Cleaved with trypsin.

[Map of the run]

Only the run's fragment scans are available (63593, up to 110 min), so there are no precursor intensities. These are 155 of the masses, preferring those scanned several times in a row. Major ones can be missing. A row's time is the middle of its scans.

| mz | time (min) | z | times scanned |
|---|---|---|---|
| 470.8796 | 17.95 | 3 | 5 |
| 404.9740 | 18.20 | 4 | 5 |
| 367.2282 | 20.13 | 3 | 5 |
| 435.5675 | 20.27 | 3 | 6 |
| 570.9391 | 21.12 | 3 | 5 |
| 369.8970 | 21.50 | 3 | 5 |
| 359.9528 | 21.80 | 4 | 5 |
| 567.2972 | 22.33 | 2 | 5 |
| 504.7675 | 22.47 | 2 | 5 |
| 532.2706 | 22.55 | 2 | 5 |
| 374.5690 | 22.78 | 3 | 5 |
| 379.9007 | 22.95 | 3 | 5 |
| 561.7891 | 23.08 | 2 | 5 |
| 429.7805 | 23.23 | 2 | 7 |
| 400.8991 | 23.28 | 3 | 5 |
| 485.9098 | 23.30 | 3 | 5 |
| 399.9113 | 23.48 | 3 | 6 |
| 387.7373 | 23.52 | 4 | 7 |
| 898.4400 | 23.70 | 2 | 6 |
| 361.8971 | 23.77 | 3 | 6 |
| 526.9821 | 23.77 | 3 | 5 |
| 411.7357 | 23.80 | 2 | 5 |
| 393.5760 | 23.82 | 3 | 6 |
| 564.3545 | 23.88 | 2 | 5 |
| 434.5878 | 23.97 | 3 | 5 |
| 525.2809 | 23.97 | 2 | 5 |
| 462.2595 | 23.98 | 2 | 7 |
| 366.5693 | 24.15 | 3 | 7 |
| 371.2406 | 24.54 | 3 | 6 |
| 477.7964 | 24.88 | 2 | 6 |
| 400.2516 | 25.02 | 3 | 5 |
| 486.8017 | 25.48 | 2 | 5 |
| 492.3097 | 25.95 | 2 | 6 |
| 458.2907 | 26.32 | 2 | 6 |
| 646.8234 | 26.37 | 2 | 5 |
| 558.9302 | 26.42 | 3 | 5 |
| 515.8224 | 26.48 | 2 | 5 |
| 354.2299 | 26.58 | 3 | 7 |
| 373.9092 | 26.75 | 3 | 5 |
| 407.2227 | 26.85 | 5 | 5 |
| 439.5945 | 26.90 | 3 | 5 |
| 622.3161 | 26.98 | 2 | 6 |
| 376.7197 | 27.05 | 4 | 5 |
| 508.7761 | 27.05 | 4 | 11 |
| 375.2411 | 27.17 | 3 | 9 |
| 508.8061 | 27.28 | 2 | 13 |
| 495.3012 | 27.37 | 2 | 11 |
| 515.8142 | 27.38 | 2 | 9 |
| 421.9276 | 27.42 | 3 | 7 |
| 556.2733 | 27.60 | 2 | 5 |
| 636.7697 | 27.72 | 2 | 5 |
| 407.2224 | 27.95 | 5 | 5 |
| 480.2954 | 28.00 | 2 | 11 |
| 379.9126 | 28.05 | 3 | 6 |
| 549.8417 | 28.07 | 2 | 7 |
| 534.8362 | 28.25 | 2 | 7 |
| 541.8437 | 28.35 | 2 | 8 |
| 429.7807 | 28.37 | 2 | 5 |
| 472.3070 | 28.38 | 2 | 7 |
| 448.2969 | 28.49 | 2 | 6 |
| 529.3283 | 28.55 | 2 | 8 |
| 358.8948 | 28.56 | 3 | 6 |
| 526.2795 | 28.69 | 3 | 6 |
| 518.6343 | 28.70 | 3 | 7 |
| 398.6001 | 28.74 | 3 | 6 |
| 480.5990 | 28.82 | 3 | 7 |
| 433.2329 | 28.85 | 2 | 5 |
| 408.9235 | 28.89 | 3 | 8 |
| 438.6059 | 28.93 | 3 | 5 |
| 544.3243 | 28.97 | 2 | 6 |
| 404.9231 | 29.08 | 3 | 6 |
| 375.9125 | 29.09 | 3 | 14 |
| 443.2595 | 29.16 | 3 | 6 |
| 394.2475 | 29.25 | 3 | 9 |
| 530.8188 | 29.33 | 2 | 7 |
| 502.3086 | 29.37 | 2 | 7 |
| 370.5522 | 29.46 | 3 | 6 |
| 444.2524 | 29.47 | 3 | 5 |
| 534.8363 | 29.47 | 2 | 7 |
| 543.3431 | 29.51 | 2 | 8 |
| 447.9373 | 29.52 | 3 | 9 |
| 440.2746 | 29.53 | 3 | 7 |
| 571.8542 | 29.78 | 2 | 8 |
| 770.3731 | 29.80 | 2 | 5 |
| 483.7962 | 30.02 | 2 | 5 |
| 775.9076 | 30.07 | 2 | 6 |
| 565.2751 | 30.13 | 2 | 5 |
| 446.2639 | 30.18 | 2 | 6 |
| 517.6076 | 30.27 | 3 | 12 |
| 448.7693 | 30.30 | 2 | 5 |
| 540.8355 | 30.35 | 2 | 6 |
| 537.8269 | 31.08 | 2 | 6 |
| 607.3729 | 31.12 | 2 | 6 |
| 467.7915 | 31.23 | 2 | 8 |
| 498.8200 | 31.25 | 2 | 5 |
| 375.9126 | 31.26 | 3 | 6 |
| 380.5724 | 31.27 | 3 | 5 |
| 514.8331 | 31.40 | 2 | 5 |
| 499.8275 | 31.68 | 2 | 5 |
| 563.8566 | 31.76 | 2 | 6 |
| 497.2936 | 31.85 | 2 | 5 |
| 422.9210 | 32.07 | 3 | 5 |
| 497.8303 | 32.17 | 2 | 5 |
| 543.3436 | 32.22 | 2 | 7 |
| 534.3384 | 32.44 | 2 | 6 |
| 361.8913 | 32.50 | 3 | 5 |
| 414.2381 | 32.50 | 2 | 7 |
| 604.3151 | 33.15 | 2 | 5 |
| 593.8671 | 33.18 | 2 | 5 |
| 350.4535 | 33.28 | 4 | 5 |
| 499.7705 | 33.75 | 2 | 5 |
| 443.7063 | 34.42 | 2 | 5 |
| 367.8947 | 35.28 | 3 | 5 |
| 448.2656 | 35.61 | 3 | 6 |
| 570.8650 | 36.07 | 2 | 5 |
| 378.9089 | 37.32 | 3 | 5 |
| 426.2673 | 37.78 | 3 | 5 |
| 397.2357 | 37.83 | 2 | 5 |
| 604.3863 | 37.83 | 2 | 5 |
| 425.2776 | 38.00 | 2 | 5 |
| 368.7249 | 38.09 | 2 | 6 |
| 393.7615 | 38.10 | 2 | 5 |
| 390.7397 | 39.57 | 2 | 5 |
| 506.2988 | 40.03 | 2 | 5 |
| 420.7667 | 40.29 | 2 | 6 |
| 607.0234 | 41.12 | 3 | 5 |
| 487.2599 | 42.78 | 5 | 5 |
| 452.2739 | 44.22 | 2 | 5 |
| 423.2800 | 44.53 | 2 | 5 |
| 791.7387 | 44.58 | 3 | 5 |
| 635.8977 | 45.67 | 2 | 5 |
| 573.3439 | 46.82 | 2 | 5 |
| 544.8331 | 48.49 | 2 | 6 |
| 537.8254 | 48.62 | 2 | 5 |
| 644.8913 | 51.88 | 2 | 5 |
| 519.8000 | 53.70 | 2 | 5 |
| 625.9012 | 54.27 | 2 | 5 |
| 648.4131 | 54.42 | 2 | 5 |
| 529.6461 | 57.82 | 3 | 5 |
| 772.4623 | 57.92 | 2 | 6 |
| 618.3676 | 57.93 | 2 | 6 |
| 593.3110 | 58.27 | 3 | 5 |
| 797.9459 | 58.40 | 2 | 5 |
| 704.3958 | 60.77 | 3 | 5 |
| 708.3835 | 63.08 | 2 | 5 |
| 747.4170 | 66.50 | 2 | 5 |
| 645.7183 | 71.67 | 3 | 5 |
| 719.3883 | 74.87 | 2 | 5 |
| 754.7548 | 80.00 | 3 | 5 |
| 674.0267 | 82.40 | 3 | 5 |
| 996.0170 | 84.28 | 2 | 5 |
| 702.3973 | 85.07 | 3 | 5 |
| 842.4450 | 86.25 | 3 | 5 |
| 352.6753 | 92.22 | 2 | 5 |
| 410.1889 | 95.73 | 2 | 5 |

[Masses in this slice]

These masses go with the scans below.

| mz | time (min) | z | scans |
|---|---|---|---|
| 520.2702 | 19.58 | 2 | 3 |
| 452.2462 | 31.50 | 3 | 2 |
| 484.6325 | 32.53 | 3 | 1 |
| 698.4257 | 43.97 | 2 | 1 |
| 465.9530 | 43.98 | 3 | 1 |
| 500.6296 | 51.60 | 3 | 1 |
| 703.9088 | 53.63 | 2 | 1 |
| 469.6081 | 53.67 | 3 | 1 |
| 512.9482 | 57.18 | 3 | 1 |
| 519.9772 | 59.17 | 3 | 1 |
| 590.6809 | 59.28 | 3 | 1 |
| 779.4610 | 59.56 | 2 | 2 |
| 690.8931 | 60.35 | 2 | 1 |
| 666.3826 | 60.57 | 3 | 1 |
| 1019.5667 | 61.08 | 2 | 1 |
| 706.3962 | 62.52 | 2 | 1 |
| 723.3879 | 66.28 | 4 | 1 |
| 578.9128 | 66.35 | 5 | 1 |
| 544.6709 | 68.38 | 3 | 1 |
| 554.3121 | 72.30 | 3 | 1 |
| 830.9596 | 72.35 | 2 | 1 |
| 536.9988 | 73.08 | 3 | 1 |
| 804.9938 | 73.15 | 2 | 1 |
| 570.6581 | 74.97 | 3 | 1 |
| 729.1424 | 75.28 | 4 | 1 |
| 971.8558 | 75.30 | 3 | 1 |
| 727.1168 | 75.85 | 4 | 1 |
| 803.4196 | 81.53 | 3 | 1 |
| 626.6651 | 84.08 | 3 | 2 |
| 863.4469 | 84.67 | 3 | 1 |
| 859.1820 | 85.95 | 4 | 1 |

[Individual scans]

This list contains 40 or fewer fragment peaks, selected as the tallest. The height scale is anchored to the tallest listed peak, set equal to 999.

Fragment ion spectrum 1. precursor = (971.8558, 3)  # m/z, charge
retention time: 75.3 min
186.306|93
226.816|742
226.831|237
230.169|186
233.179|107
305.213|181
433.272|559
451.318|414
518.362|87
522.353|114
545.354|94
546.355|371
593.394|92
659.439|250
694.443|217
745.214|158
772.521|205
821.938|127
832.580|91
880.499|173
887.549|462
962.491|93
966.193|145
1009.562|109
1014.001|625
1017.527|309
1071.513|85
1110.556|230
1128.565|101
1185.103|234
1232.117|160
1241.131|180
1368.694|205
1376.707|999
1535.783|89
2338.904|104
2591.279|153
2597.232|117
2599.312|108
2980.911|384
Possible sequences:
1) (+304.21)-QILLDTYYGRDYVEGETAAK(+304.21) (almost certain, 99%)
Peak labels: 451.318 y1, 522.353 y2, 593.394 y3, 694.443 y4, 880.499 y6, 1014.001 y15²⁺, 1071.513 y16²⁺, 1241.131 y19²⁺, 433.272 b1, 546.355 b2, 659.439 b3, 772.521 b4, 887.549 b5, 821.938 b11²⁺, 1017.527 b14²⁺, 1110.556 b16²⁺, 1232.117 b19²⁺, 1368.694 y10-H2O, 518.362 a2, 305.213 tag ion

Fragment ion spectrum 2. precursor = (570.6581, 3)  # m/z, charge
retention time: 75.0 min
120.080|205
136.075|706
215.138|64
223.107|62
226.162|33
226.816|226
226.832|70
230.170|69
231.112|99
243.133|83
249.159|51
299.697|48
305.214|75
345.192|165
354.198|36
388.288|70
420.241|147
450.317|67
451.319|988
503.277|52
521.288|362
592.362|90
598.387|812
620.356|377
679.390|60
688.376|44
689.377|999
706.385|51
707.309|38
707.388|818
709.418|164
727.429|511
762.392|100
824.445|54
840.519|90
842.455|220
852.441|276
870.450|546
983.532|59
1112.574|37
Possible sequences:
1) (+304.21)-DTVSYLEFK(+304.21) (almost certain, 99%)
Peak labels: 451.319 y1, 226.162 y1²⁺, 598.387 y2, 299.697 y2²⁺, 727.429 y3, 840.519 y4, 420.241 b1, 521.288 b2, 620.356 b3, 707.388 b4, 870.450 b5, 983.532 b6, 1112.574 b7, 709.418 y3-H2O, 503.277 b2-H2O, 689.377 b4-H2O, 852.441 b5-H2O, 592.362 a3, 679.390 a4, 842.455 a5, 215.138 internal LE-CO, 243.133 internal LE, 120.080 imm F, 136.075 imm Y, 305.214 tag ion

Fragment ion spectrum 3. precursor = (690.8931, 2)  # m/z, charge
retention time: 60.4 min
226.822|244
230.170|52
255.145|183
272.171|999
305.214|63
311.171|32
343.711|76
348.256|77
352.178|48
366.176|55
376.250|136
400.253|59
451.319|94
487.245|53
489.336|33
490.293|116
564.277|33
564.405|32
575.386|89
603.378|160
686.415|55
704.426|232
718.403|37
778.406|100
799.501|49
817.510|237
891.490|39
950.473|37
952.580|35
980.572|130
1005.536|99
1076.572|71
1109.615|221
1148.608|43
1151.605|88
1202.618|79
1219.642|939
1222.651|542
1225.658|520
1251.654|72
Possible sequences:
1) (+304.21)-ANITLYEPR (almost certain, 99%)
Peak labels: 272.171 y2, 564.277 y4, 778.406 y6, 891.490 y7, 1005.536 y8, 376.250 b1, 490.293 b2, 603.378 b3, 704.426 b4, 817.510 b5, 980.572 b6, 1109.615 b7, 255.145 y2-NH3, 686.415 b4-H2O, 799.501 b5-H2O, 348.256 a1, 575.386 a3, 952.580 a6, 305.214 tag ion

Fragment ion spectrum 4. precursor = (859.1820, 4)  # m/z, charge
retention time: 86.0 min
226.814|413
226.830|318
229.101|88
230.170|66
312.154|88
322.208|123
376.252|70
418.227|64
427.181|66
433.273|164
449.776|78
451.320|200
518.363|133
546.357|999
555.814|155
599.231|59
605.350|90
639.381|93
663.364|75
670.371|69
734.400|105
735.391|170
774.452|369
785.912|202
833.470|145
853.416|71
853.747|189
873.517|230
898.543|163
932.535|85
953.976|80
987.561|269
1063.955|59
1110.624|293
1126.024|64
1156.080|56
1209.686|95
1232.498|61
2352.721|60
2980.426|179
Possible sequences:
1) (+304.21)-AGIPMVNPVDDDGMFTMEVPDYAGK(+304.21)R (highly likely, 90%)
Peak labels: 898.543 y5, 449.776 y5²⁺, 1110.624 y7, 555.814 y7²⁺, 1209.686 y8, 605.350 y8²⁺, 735.391 y10²⁺, 785.912 y11²⁺, 1126.024 y17²⁺, 376.252 b1, 433.273 b2, 546.357 b3, 774.452 b5, 873.517 b6, 987.561 b7, 518.363 a3, 229.101 internal PM, 312.154 internal PVD, 427.181 internal PVDD, 599.231 internal PVDDDG

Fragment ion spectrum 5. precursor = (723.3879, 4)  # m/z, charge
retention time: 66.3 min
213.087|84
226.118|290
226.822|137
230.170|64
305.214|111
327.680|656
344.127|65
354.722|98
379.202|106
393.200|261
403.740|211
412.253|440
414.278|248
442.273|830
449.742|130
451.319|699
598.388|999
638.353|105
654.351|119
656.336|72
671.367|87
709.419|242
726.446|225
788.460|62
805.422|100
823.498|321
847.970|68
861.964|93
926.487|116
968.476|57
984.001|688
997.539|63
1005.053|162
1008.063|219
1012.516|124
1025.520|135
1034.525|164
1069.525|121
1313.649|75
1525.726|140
Possible sequences:
1) (+304.21)-HPDMLTSVRPNGLEDTPQFK(+304.21) (almost certain, 99%)
Peak labels: 451.319 y1, 598.388 y2, 726.446 y3, 823.498 y4, 412.253 y4²⁺, 442.273 b1, 654.351 b3, 327.680 b3²⁺, 393.200 b4²⁺, 449.742 b5²⁺, 671.367 b9²⁺, 805.422 b12²⁺, 861.964 b13²⁺, 926.487 b14²⁺, 984.001 b15²⁺, 656.336 b15³⁺, 1034.525 b16²⁺, 709.419 y3-NH3, 403.740 y4-NH3²⁺, 1025.520 b16-H2O²⁺, 414.278 a1, 213.087 internal PD, 226.118 internal PQ, 344.127 internal PDM, 305.214 tag ion

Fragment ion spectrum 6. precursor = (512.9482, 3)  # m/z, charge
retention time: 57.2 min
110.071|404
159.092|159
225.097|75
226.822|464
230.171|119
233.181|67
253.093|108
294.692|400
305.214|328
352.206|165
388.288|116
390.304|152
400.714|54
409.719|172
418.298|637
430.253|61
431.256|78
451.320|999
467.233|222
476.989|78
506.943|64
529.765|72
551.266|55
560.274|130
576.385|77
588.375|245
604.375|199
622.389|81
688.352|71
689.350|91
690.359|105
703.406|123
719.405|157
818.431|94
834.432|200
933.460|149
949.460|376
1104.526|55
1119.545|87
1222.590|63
Possible sequences:
1) (+304.21)-LWN(+0.98)DDHK(+304.21) (almost certain, 99%)
Peak labels: 451.320 y1, 588.375 y2, 294.692 y2²⁺, 703.406 y3, 352.206 y3²⁺, 818.431 y4, 409.719 y4²⁺, 933.460 y5, 467.233 y5²⁺, 1119.545 y6, 560.274 y6²⁺, 418.298 b1, 604.375 b2, 719.405 b3, 834.432 b4, 949.460 b5, 400.714 y4-H2O²⁺, 551.266 y6-H2O²⁺, 390.304 a1, 576.385 a2, 506.943 p-H2O³⁺, 225.097 internal DH-CO, 253.093 internal DH, 110.071 imm H, 159.092 imm W, 305.214 tag ion

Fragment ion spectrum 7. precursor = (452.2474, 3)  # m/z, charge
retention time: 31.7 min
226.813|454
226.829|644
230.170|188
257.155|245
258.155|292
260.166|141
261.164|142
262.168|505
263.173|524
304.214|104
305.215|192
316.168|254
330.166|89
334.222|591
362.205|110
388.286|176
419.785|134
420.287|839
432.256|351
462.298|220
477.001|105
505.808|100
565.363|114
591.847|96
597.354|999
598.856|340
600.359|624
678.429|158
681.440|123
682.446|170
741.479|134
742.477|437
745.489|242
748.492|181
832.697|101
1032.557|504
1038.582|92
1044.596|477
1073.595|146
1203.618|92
Possible sequences: no peptide assigned

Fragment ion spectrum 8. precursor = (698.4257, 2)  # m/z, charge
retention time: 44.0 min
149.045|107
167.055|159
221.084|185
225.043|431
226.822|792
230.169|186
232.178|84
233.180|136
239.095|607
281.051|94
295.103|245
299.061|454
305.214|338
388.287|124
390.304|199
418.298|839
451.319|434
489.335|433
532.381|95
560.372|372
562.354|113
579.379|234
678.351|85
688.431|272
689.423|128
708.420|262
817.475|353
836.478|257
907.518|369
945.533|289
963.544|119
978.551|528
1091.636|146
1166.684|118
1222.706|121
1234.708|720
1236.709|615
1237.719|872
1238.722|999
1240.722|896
Possible sequences:
1) (+304.21)-LAAQEQK(+304.21) (almost certain, 99%)
Peak labels: 451.319 y1, 579.379 y2, 708.420 y3, 836.478 y4, 907.518 y5, 978.551 y6, 418.298 b1, 489.335 b2, 560.372 b3, 688.431 b4, 817.475 b5, 945.533 b6, 562.354 y2-NH3, 390.304 a1, 532.381 a3, 689.423 p-H2O²⁺, 305.214 tag ion

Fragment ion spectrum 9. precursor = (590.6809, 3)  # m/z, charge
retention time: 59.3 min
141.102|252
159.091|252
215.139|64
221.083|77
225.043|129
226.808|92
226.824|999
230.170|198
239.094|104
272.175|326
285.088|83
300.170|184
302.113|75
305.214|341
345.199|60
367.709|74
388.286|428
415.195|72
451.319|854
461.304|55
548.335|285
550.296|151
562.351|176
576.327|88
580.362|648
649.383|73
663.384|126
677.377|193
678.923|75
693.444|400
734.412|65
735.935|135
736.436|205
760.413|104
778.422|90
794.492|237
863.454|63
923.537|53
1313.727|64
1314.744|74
Possible sequences:
1) LWDK(+304.21)ETLEK(+304.21) (almost certain, 99%)
Peak labels: 451.319 y1, 580.362 y2, 693.444 y3, 794.492 y4, 923.537 y5, 735.935 y7²⁺, 300.170 b2, 415.195 b3, 562.351 y2-H2O, 272.175 a2, 215.139 internal TL, 302.113 internal WD, 548.335 internal DK(+304.21), 677.377 internal DK(+304.21)E, 734.412 internal WDK(+304.21), 778.422 internal DK(+304.21)ET, 863.454 internal WDK(+304.21)E, 159.091 imm W, 305.214 tag ion, 736.436 y7²⁺ 13C

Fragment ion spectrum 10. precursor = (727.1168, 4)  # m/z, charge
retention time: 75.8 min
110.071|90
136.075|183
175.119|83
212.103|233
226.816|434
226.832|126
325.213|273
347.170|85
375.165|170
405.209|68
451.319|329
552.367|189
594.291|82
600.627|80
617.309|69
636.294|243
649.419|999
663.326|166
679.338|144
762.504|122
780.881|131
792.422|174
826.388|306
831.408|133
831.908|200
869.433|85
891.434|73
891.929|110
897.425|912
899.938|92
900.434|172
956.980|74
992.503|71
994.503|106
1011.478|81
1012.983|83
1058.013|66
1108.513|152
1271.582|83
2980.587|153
Possible sequences:
1) (+304.21)-MNELMALHTGQSLEQIERDTER (highly likely, 90%)
Peak labels: 175.119 y1, 405.209 y3, 780.881 y13²⁺, 831.408 y14²⁺, 899.938 y15²⁺, 679.338 b3, 792.422 b4, 994.503 b6, 891.434 y15-NH3²⁺, 110.071 imm H, 831.908 y14²⁺ 13C, 891.929 y15-NH3²⁺ 13C, 900.434 y15²⁺ 13C
Looks chimeric with: (+304.21)-QDDYAPNYFLPTK(+304.21), 3+, precursor 727.39. Ions: 451.319 y1, 552.367 y2, 649.419 y3, 663.326 b3, 762.504 y4, 826.388 b4, 897.425 b5, 1271.582 b8

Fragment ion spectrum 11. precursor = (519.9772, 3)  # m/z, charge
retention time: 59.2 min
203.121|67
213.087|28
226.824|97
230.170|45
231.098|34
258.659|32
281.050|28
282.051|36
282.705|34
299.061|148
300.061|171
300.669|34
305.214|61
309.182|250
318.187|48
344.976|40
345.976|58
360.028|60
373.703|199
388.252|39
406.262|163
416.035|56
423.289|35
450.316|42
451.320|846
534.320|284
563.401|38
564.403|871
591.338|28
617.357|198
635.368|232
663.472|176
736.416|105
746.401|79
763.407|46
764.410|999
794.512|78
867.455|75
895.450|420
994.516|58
Possible sequences:
1) (+304.21)-TQTEMVLK(+304.21) (almost certain, 99%)
Peak labels: 451.320 y1, 564.403 y2, 282.705 y2²⁺, 663.472 y3, 794.512 y4, 406.262 b1, 534.320 b2, 635.368 b3, 764.410 b4, 895.450 b5, 994.516 b6, 617.357 b3-H2O, 746.401 b4-H2O, 736.416 a4, 867.455 a5, 213.087 internal TE-H2O, 231.098 internal TE, 305.214 tag ion

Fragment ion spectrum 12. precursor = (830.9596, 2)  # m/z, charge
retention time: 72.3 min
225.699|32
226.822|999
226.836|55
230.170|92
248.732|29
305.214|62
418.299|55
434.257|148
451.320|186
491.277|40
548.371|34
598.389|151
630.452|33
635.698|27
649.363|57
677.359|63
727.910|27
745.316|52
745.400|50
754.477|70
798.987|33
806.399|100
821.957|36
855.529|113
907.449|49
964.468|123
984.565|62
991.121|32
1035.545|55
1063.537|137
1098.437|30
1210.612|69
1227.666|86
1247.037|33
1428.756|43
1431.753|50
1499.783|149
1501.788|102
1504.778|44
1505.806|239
Possible sequences:
1) (+304.21)-EGWETGVFK(+304.21) (almost certain, 99%)
Peak labels: 451.320 y1, 598.389 y2, 754.477 y4, 855.529 y5, 984.565 y6, 1227.666 y8, 434.257 b1, 491.277 b2, 677.359 b3, 806.399 b4, 907.449 b5, 964.468 b6, 1063.537 b7, 1210.612 b8, 649.363 a3, 1035.545 a7, 821.957 p-H2O²⁺, 305.214 tag ion

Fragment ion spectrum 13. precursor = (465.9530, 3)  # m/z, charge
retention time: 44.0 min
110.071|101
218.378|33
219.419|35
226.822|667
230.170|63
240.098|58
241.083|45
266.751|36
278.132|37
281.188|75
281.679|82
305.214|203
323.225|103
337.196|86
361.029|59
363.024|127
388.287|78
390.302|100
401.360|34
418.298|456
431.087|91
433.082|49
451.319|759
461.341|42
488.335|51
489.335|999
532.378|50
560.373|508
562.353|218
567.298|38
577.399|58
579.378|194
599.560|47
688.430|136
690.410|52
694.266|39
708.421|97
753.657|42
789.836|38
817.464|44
The same neutral mass as scan 8, in a different charge state and at about the same time. The peaks in common include scan 8's b1, b2, b3, b4, y1, y2 and y3.
Possible sequences:
1) (+304.21)-LAAQEQK(+304.21) (almost certain, 99%)
Peak labels: 451.319 y1, 579.378 y2, 708.421 y3, 418.298 b1, 489.335 b2, 560.373 b3, 688.430 b4, 562.353 y2-NH3, 281.679 y2-NH3²⁺, 690.410 y3-H2O, 390.302 a1, 461.341 a2, 532.378 a3, 305.214 tag ion

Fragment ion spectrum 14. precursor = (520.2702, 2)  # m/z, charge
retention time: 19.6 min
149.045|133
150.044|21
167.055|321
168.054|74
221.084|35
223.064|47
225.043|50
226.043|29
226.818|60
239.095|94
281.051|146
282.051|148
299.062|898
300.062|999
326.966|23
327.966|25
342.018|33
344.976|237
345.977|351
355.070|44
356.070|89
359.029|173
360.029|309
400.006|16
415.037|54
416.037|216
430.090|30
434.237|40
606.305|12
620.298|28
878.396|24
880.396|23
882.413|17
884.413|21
Possible sequences:
1) (+304.21)-DADGTTR (highly likely, 90%)
Peak labels: 434.237 y4, 620.298 y6, 606.305 b3

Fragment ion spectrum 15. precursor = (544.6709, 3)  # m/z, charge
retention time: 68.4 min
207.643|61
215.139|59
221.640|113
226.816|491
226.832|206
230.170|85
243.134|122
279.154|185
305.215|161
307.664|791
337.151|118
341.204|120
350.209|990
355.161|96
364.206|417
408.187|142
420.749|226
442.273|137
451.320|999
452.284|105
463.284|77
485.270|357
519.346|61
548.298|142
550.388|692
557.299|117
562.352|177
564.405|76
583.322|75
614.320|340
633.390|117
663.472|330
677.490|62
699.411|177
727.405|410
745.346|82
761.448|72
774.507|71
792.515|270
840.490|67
Possible sequences:
1) (+304.21)-HN(+0.98)GIIELVK(+304.21) (almost certain, 99%)
Peak labels: 451.320 y1, 550.388 y2, 663.472 y3, 792.515 y4, 442.273 b1, 221.640 b1²⁺, 557.299 b2, 279.154 b2²⁺, 614.320 b3, 307.664 b3²⁺, 727.405 b4, 364.206 b4²⁺, 840.490 b5, 420.749 b5²⁺, 485.270 b6²⁺, 774.507 y4-H2O, 699.411 a4, 215.139 internal IE-CO, 243.134 internal IE, 305.215 tag ion

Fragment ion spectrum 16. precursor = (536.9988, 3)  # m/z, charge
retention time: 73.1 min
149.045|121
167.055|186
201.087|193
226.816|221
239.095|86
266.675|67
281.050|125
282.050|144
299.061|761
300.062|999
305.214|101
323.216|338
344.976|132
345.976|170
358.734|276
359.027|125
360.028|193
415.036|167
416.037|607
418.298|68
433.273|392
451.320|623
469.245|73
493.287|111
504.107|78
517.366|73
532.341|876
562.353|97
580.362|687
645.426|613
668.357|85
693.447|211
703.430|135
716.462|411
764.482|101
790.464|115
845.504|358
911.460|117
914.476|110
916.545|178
Possible sequences:
1) (+304.21)-QVLAEALEK(+304.21) (almost certain, 99%)
Peak labels: 451.320 y1, 580.362 y2, 693.447 y3, 764.482 y4, 433.273 b1, 532.341 b2, 645.426 b3, 716.462 b4, 845.504 b5, 916.545 b6, 562.353 y2-H2O, 201.087 internal AE, 305.214 tag ion

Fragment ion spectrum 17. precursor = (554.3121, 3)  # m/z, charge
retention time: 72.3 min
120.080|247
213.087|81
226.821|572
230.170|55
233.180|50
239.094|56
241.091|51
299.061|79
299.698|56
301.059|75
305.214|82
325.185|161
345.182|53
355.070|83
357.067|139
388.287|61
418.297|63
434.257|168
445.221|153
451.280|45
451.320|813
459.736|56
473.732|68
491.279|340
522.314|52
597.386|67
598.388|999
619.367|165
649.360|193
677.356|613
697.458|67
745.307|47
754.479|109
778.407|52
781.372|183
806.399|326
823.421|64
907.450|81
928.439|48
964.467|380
The same neutral mass as scan 12, at another charge and at about the same time. Shared peaks include that scan's b2, b3, b4, b5, b6, y1, y2 and y4.
Possible sequences:
1) (+304.21)-EGWETGVFK(+304.21) (almost certain, 99%)
Peak labels: 451.320 y1, 598.388 y2, 299.698 y2²⁺, 697.458 y3, 754.479 y4, 434.257 b1, 491.279 b2, 677.356 b3, 806.399 b4, 907.450 b5, 964.467 b6, 649.360 a3, 778.407 a4, 120.080 imm F, 305.214 tag ion

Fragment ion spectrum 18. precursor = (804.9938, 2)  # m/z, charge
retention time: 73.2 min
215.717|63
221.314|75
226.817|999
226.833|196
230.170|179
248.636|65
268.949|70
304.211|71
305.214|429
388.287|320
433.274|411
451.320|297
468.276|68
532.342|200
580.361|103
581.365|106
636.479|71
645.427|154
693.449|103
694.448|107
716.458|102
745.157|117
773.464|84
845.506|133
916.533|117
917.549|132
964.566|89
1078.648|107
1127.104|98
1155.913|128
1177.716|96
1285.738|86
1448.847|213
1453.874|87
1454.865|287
Same neutral mass as scan 16, in a different charge state and at about the same time. Recurring here: scan 16's b1, b2, b3, b4, b5, y1, y2 and y3.
Possible sequences:
1) (+304.21)-QVLAEALEK(+304.21) (almost certain, 99%)
Peak labels: 451.320 y1, 580.361 y2, 693.449 y3, 964.566 y6, 433.274 b1, 532.342 b2, 645.427 b3, 716.458 b4, 845.506 b5, 305.214 tag ion

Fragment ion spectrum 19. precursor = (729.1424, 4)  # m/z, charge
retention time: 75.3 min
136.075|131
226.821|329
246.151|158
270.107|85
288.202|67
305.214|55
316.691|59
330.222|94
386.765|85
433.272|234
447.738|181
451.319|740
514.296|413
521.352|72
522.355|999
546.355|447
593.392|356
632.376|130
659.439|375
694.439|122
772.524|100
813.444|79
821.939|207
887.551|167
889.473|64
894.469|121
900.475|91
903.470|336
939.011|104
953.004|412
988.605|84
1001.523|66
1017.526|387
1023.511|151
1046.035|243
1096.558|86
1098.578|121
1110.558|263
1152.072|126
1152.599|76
The same neutral mass as scan 1, at another charge and at about the same time. Recurring here: that scan's b5, b11²⁺, b14²⁺, b16²⁺, y1, y2, y3 and y4.
Possible sequences:
1) (+304.21)-QILLDTYYGRDYVEGETAAK(+304.21) (almost certain, 99%)
Peak labels: 451.319 y1, 522.355 y2, 593.392 y3, 694.439 y4, 433.272 b1, 546.355 b2, 659.439 b3, 772.524 b4, 887.551 b5, 988.605 b6, 821.939 b11²⁺, 903.470 b12²⁺, 953.004 b13²⁺, 1017.526 b14²⁺, 1046.035 b15²⁺, 1110.558 b16²⁺, 894.469 b12-H2O²⁺, 1152.072 b17-H2O²⁺, 136.075 imm Y, 305.214 tag ion

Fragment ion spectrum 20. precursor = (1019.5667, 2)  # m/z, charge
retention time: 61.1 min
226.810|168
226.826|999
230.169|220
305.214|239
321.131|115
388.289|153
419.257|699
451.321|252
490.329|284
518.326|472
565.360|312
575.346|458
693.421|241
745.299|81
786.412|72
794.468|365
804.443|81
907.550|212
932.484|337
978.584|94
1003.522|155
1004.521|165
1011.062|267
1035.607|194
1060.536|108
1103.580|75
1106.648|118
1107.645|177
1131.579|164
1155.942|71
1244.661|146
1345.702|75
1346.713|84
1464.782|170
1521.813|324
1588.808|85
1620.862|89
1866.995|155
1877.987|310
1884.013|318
Possible sequences:
1) (+304.21)-NVGPMEAGALTQNK(+304.21) (almost certain, 99%)
Peak labels: 451.321 y1, 565.360 y2, 693.421 y3, 794.468 y4, 907.550 y5, 978.584 y6, 1035.607 y7, 1106.648 y8, 419.257 b1, 518.326 b2, 575.346 b3, 932.484 b6, 1003.522 b7, 1060.536 b8, 1131.579 b9, 1244.661 b10, 1345.702 b11, 786.412 b5-NH3, 490.329 a2, 1103.580 a9, 1011.062 p-NH3²⁺, 305.214 tag ion, 1004.521 b7 13C, 1346.713 b11 13C

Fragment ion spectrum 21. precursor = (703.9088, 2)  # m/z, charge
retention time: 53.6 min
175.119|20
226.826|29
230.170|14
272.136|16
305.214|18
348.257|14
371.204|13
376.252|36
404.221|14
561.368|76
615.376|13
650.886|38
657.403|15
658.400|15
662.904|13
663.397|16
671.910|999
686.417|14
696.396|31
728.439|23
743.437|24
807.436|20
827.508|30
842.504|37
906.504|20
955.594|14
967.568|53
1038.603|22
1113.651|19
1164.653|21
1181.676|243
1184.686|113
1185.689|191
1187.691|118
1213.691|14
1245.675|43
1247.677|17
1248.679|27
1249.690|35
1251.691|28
Possible sequences:
1) (+304.21)-AGM(+15.99)VAGVIVNR (highly likely, 90%)
Peak labels: 175.119 y1, 657.403 y6, 728.439 y7, 827.508 y8, 376.252 b1, 807.436 b6, 906.504 b7, 272.136 y2-NH3, 371.204 y3-NH3, 967.568 y10-CH4SO, 615.376 b4-CH4SO, 686.417 b5-CH4SO, 743.437 b6-CH4SO, 842.504 b7-CH4SO, 955.594 b8-CH4SO, 348.257 a1, 671.910 p-CH4SO²⁺, 305.214 tag ion

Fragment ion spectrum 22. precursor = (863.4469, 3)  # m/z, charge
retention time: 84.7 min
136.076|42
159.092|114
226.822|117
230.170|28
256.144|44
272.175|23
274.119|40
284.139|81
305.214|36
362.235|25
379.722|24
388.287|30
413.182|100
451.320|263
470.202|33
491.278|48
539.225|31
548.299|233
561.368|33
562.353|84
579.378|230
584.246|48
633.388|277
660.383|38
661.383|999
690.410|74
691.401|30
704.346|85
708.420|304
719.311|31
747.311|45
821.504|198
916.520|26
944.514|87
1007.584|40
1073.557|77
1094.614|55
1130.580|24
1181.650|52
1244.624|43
Possible sequences:
1) (+304.21)-GEGIPWEGNYSSWLEQK(+304.21) (almost certain, 99%)
Peak labels: 451.320 y1, 579.378 y2, 708.420 y3, 821.504 y4, 1007.584 y5, 1094.614 y6, 1181.650 y7, 362.235 b1, 491.278 b2, 548.299 b3, 661.383 b4, 944.514 b6, 1073.557 b7, 1130.580 b8, 1244.624 b9, 561.368 y2-H2O, 562.353 y2-NH3, 690.410 y3-H2O, 633.388 a4, 916.520 a6, 256.144 internal PW-CO, 274.119 internal SW, 284.139 internal PW, 413.182 internal PWE, 470.202 internal PWEG, 584.246 internal PWEGN, 747.311 internal PWEGNY, 136.076 imm Y, 159.092 imm W, 305.214 tag ion

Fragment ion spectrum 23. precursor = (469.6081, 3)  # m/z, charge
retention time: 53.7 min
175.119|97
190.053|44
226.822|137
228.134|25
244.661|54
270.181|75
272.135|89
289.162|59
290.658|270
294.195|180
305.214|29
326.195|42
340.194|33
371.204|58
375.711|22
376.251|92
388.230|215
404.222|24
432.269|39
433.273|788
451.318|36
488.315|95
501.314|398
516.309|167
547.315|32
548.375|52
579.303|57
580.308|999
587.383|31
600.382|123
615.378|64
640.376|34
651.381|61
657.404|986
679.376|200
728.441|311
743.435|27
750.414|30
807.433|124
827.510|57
Same neutral mass as scan 21, at another charge and at about the same time. The peaks in common include scan 21's b1, b6, y1, y6, y7 and y8.
Possible sequences:
1) (+304.21)-AGM(+15.99)VAGVIVNR (almost certain, 99%)
Peak labels: 175.119 y1, 289.162 y2, 388.230 y3, 501.314 y4, 600.382 y5, 657.404 y6, 728.441 y7, 827.510 y8, 376.251 b1, 433.273 b2, 580.308 b3, 679.376 b4, 750.414 b5, 807.433 b6, 272.135 y2-NH3, 371.204 y3-NH3, 640.376 y6-NH3, 516.309 b3-CH4SO, 615.378 b4-CH4SO, 743.435 b6-CH4SO, 651.381 a4, 228.134 internal VAG, 270.181 internal GVI, 305.214 tag ion

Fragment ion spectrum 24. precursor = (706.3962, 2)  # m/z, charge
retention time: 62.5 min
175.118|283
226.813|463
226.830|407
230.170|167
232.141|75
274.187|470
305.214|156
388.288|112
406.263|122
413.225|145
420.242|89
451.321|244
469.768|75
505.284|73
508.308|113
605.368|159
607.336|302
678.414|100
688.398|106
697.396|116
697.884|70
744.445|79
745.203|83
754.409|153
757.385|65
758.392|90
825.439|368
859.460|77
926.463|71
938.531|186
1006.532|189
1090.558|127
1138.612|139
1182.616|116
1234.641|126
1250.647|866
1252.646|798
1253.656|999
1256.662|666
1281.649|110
Possible sequences:
1) (+304.21)-TFSNAIAEVR (almost certain, 99%)
Peak labels: 175.118 y1, 274.187 y2, 859.460 y8, 1006.532 y9, 406.263 b1, 754.409 b4, 825.439 b5, 938.531 b6, 1138.612 b8, 697.396 p-H2O²⁺, 697.884 p-NH3²⁺, 305.214 tag ion

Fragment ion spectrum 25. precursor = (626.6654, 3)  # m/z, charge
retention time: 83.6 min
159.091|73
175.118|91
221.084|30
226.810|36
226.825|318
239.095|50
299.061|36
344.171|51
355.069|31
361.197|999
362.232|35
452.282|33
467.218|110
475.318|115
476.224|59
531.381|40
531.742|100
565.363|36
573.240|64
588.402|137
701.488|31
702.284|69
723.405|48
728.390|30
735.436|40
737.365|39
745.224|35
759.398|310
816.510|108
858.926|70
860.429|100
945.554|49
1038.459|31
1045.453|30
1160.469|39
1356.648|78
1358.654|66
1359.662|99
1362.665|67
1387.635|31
Possible sequences:
1) (+304.21)-GLLLDEWRDDWR (almost certain, 99%)
Peak labels: 175.118 y1, 361.197 y2, 476.224 y3, 467.218 y6²⁺, 531.742 y7²⁺, 362.232 b1, 475.318 b2, 588.402 b3, 701.488 b4, 816.510 b5, 945.554 b6, 759.398 b10²⁺, 344.171 y2-NH3, 573.240 y4-H2O, 1045.453 y7-NH3, 1160.469 y8-NH3, 159.091 imm W

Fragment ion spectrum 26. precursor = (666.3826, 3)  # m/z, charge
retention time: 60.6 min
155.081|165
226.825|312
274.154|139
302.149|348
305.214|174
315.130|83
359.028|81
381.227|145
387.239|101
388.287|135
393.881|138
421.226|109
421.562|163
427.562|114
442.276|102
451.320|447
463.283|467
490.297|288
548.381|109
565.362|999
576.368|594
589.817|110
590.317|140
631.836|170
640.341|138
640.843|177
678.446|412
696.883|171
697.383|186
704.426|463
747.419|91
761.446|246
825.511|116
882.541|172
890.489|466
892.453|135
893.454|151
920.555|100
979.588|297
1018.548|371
Possible sequences:
1) (+304.21)-GTIQGEQPGFINK(+304.21) (almost certain, 99%)
Peak labels: 451.320 y1, 565.362 y2, 678.446 y3, 825.511 y4, 882.541 y5, 979.588 y6, 490.297 y6²⁺, 463.283 b2, 576.368 b3, 704.426 b4, 761.446 b5, 890.489 b6, 1018.548 b7, 155.081 internal PG, 302.149 internal PGF, 315.130 internal QGE, 305.214 tag ion

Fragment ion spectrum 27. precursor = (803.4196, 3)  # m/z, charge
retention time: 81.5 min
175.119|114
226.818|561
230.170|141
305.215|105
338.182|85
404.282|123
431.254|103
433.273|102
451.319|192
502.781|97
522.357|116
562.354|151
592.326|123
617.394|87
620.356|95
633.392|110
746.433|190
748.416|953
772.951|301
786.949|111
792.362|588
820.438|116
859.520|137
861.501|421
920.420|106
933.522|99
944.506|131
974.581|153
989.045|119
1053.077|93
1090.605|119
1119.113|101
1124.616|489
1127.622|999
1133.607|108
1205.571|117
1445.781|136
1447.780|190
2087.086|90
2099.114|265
Possible sequences:
1) (+304.21)-GSLADILTQGN(+0.98)LQPNNEYR (about even, 60%)
2) (+304.21)-GSLADILTQGNLQPNNEYR as its M+1 isotope (less likely, 15%)
3) (+304.21)-GSLADILTQ(+0.98)GNLQPNNEYR (less likely, 10%)
Peak labels, taking the likeliest candidate: 175.119 y1, 338.182 y2, 792.362 y6, 920.420 y7, 1205.571 y10, 562.354 b3, 633.392 b4, 748.416 b5, 861.501 b6, 974.581 b7, 431.254 b2-H2O, 305.215 tag ion

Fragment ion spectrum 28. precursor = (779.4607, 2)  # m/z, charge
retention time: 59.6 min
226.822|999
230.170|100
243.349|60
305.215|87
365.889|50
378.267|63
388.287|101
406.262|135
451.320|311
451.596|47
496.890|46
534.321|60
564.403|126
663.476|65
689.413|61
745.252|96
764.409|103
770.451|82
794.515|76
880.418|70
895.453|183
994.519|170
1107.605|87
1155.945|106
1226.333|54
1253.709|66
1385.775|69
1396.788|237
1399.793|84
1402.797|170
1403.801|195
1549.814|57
The same neutral mass as scan 11, at another charge and at about the same time. The peaks in common include scan 11's b2, b4, b5, b6, y1, y2, y3 and y4.
Possible sequences:
1) (+304.21)-TQTEMVLK(+304.21) (almost certain, 99%)
Peak labels: 451.320 y1, 564.403 y2, 663.476 y3, 794.515 y4, 406.262 b1, 534.321 b2, 764.409 b4, 895.453 b5, 994.519 b6, 1107.605 b7, 378.267 a1, 770.451 p-H2O²⁺, 305.215 tag ion

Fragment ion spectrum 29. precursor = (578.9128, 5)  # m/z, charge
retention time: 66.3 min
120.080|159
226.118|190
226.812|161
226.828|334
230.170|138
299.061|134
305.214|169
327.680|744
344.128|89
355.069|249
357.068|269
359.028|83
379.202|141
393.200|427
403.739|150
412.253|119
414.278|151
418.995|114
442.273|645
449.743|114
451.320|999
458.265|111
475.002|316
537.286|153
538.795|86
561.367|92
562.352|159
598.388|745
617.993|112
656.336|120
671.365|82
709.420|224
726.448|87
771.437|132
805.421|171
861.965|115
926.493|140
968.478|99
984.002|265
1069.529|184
Same neutral mass as scan 5, in a different charge state and at about the same time. Shared peaks include that scan's b13²⁺, b14²⁺, b15²⁺, b15³⁺, y1, y2, y3 and y4²⁺.
Possible sequences:
1) (+304.21)-HPDMLTSVRPNGLEDTPQFK(+304.21) (almost certain, 99%)
Peak labels: 451.320 y1, 598.388 y2, 726.448 y3, 412.253 y4²⁺, 442.273 b1, 327.680 b3²⁺, 393.200 b4²⁺, 449.743 b5²⁺, 671.365 b9²⁺, 805.421 b12²⁺, 537.286 b12³⁺, 861.965 b13²⁺, 926.493 b14²⁺, 617.993 b14³⁺, 984.002 b15²⁺, 656.336 b15³⁺, 709.420 y3-NH3, 403.739 y4-NH3²⁺, 414.278 a1, 226.118 internal PQ, 344.128 internal PDM, 120.080 imm F, 305.214 tag ion

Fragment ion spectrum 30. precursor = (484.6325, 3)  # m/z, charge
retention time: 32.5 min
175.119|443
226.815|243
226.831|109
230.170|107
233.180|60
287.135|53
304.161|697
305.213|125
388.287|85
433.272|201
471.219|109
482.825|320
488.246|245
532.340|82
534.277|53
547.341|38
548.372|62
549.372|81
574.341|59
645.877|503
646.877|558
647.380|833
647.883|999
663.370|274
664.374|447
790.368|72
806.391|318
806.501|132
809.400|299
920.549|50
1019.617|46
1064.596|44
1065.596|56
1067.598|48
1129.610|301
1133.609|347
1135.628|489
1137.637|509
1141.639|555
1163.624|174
Possible sequences:
1) (+304.21)-QVK(+304.21)PSER (almost certain, 99%)
Peak labels: 175.119 y1, 304.161 y2, 488.246 y4, 920.549 y5, 1019.617 y6, 433.272 b1, 532.340 b2, 482.825 b3²⁺, 287.135 y2-NH3, 471.219 y4-NH3, 305.213 tag ion

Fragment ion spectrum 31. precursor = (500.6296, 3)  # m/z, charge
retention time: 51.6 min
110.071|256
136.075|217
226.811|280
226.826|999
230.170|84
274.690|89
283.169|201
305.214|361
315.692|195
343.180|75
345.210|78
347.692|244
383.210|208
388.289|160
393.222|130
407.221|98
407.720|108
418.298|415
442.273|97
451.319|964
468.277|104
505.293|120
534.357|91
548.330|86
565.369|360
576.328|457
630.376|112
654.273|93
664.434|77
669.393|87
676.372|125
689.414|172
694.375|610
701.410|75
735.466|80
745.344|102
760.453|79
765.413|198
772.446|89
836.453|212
Possible sequences:
1) (+304.21)-LM(+15.99)EAAVNK(+304.21) (almost certain, 99%)
Peak labels: 451.319 y1, 664.434 y3, 735.466 y4, 468.277 y6²⁺, 418.298 b1, 694.375 b3, 765.413 b4, 836.453 b5, 630.376 b3-CH4SO, 701.410 b4-CH4SO, 305.214 tag ion

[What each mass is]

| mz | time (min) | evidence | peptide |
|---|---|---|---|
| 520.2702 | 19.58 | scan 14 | (+304.21)-DADGTTR |
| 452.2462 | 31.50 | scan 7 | no label |
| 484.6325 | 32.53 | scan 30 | (+304.21)-QVK(+304.21)PSER |
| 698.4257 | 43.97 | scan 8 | (+304.21)-LAAQEQK(+304.21) |
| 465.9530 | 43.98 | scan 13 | (+304.21)-LAAQEQK(+304.21) |
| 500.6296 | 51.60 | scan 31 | (+304.21)-LM(+15.99)EAAVNK(+304.21) |
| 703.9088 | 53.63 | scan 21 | (+304.21)-AGM(+15.99)VAGVIVNR |
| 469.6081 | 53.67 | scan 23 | (+304.21)-AGM(+15.99)VAGVIVNR |
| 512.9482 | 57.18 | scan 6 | (+304.21)-LWN(+0.98)DDHK(+304.21) |
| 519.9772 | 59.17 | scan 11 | (+304.21)-TQTEMVLK(+304.21) |
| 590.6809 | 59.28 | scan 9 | LWDK(+304.21)ETLEK(+304.21) |
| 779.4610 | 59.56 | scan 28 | (+304.21)-TQTEMVLK(+304.21) |
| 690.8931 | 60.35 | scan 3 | (+304.21)-ANITLYEPR |
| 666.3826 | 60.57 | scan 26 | (+304.21)-GTIQGEQPGFINK(+304.21) |
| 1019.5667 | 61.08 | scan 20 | (+304.21)-NVGPMEAGALTQNK(+304.21) |
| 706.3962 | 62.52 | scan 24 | (+304.21)-TFSNAIAEVR |
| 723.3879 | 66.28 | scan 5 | (+304.21)-HPDMLTSVRPNGLEDTPQFK(+304.21) |
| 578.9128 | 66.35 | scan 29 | (+304.21)-HPDMLTSVRPNGLEDTPQFK(+304.21) |
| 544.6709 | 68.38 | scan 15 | (+304.21)-HN(+0.98)GIIELVK(+304.21) |
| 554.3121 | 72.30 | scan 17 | (+304.21)-EGWETGVFK(+304.21) |
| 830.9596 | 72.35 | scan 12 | (+304.21)-EGWETGVFK(+304.21) |
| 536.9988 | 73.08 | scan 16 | (+304.21)-QVLAEALEK(+304.21) |
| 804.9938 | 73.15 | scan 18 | (+304.21)-QVLAEALEK(+304.21) |
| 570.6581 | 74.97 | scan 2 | (+304.21)-DTVSYLEFK(+304.21) |
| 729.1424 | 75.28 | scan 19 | (+304.21)-QILLDTYYGRDYVEGETAAK(+304.21) |
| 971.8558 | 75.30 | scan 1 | (+304.21)-QILLDTYYGRDYVEGETAAK(+304.21) |
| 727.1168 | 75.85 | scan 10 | (+304.21)-MNELMALHTGQSLEQIERDTER |
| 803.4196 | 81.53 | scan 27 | (+304.21)-GSLADILTQGN(+0.98)LQPNNEYR (modification uncertain) |
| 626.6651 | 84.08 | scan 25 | (+304.21)-GLLLDEWRDDWR |
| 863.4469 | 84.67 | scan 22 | (+304.21)-GEGIPWEGNYSSWLEQK(+304.21) |
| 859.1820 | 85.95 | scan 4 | (+304.21)-AGIPMVNPVDDDGMFTMEVPDYAGK(+304.21)R |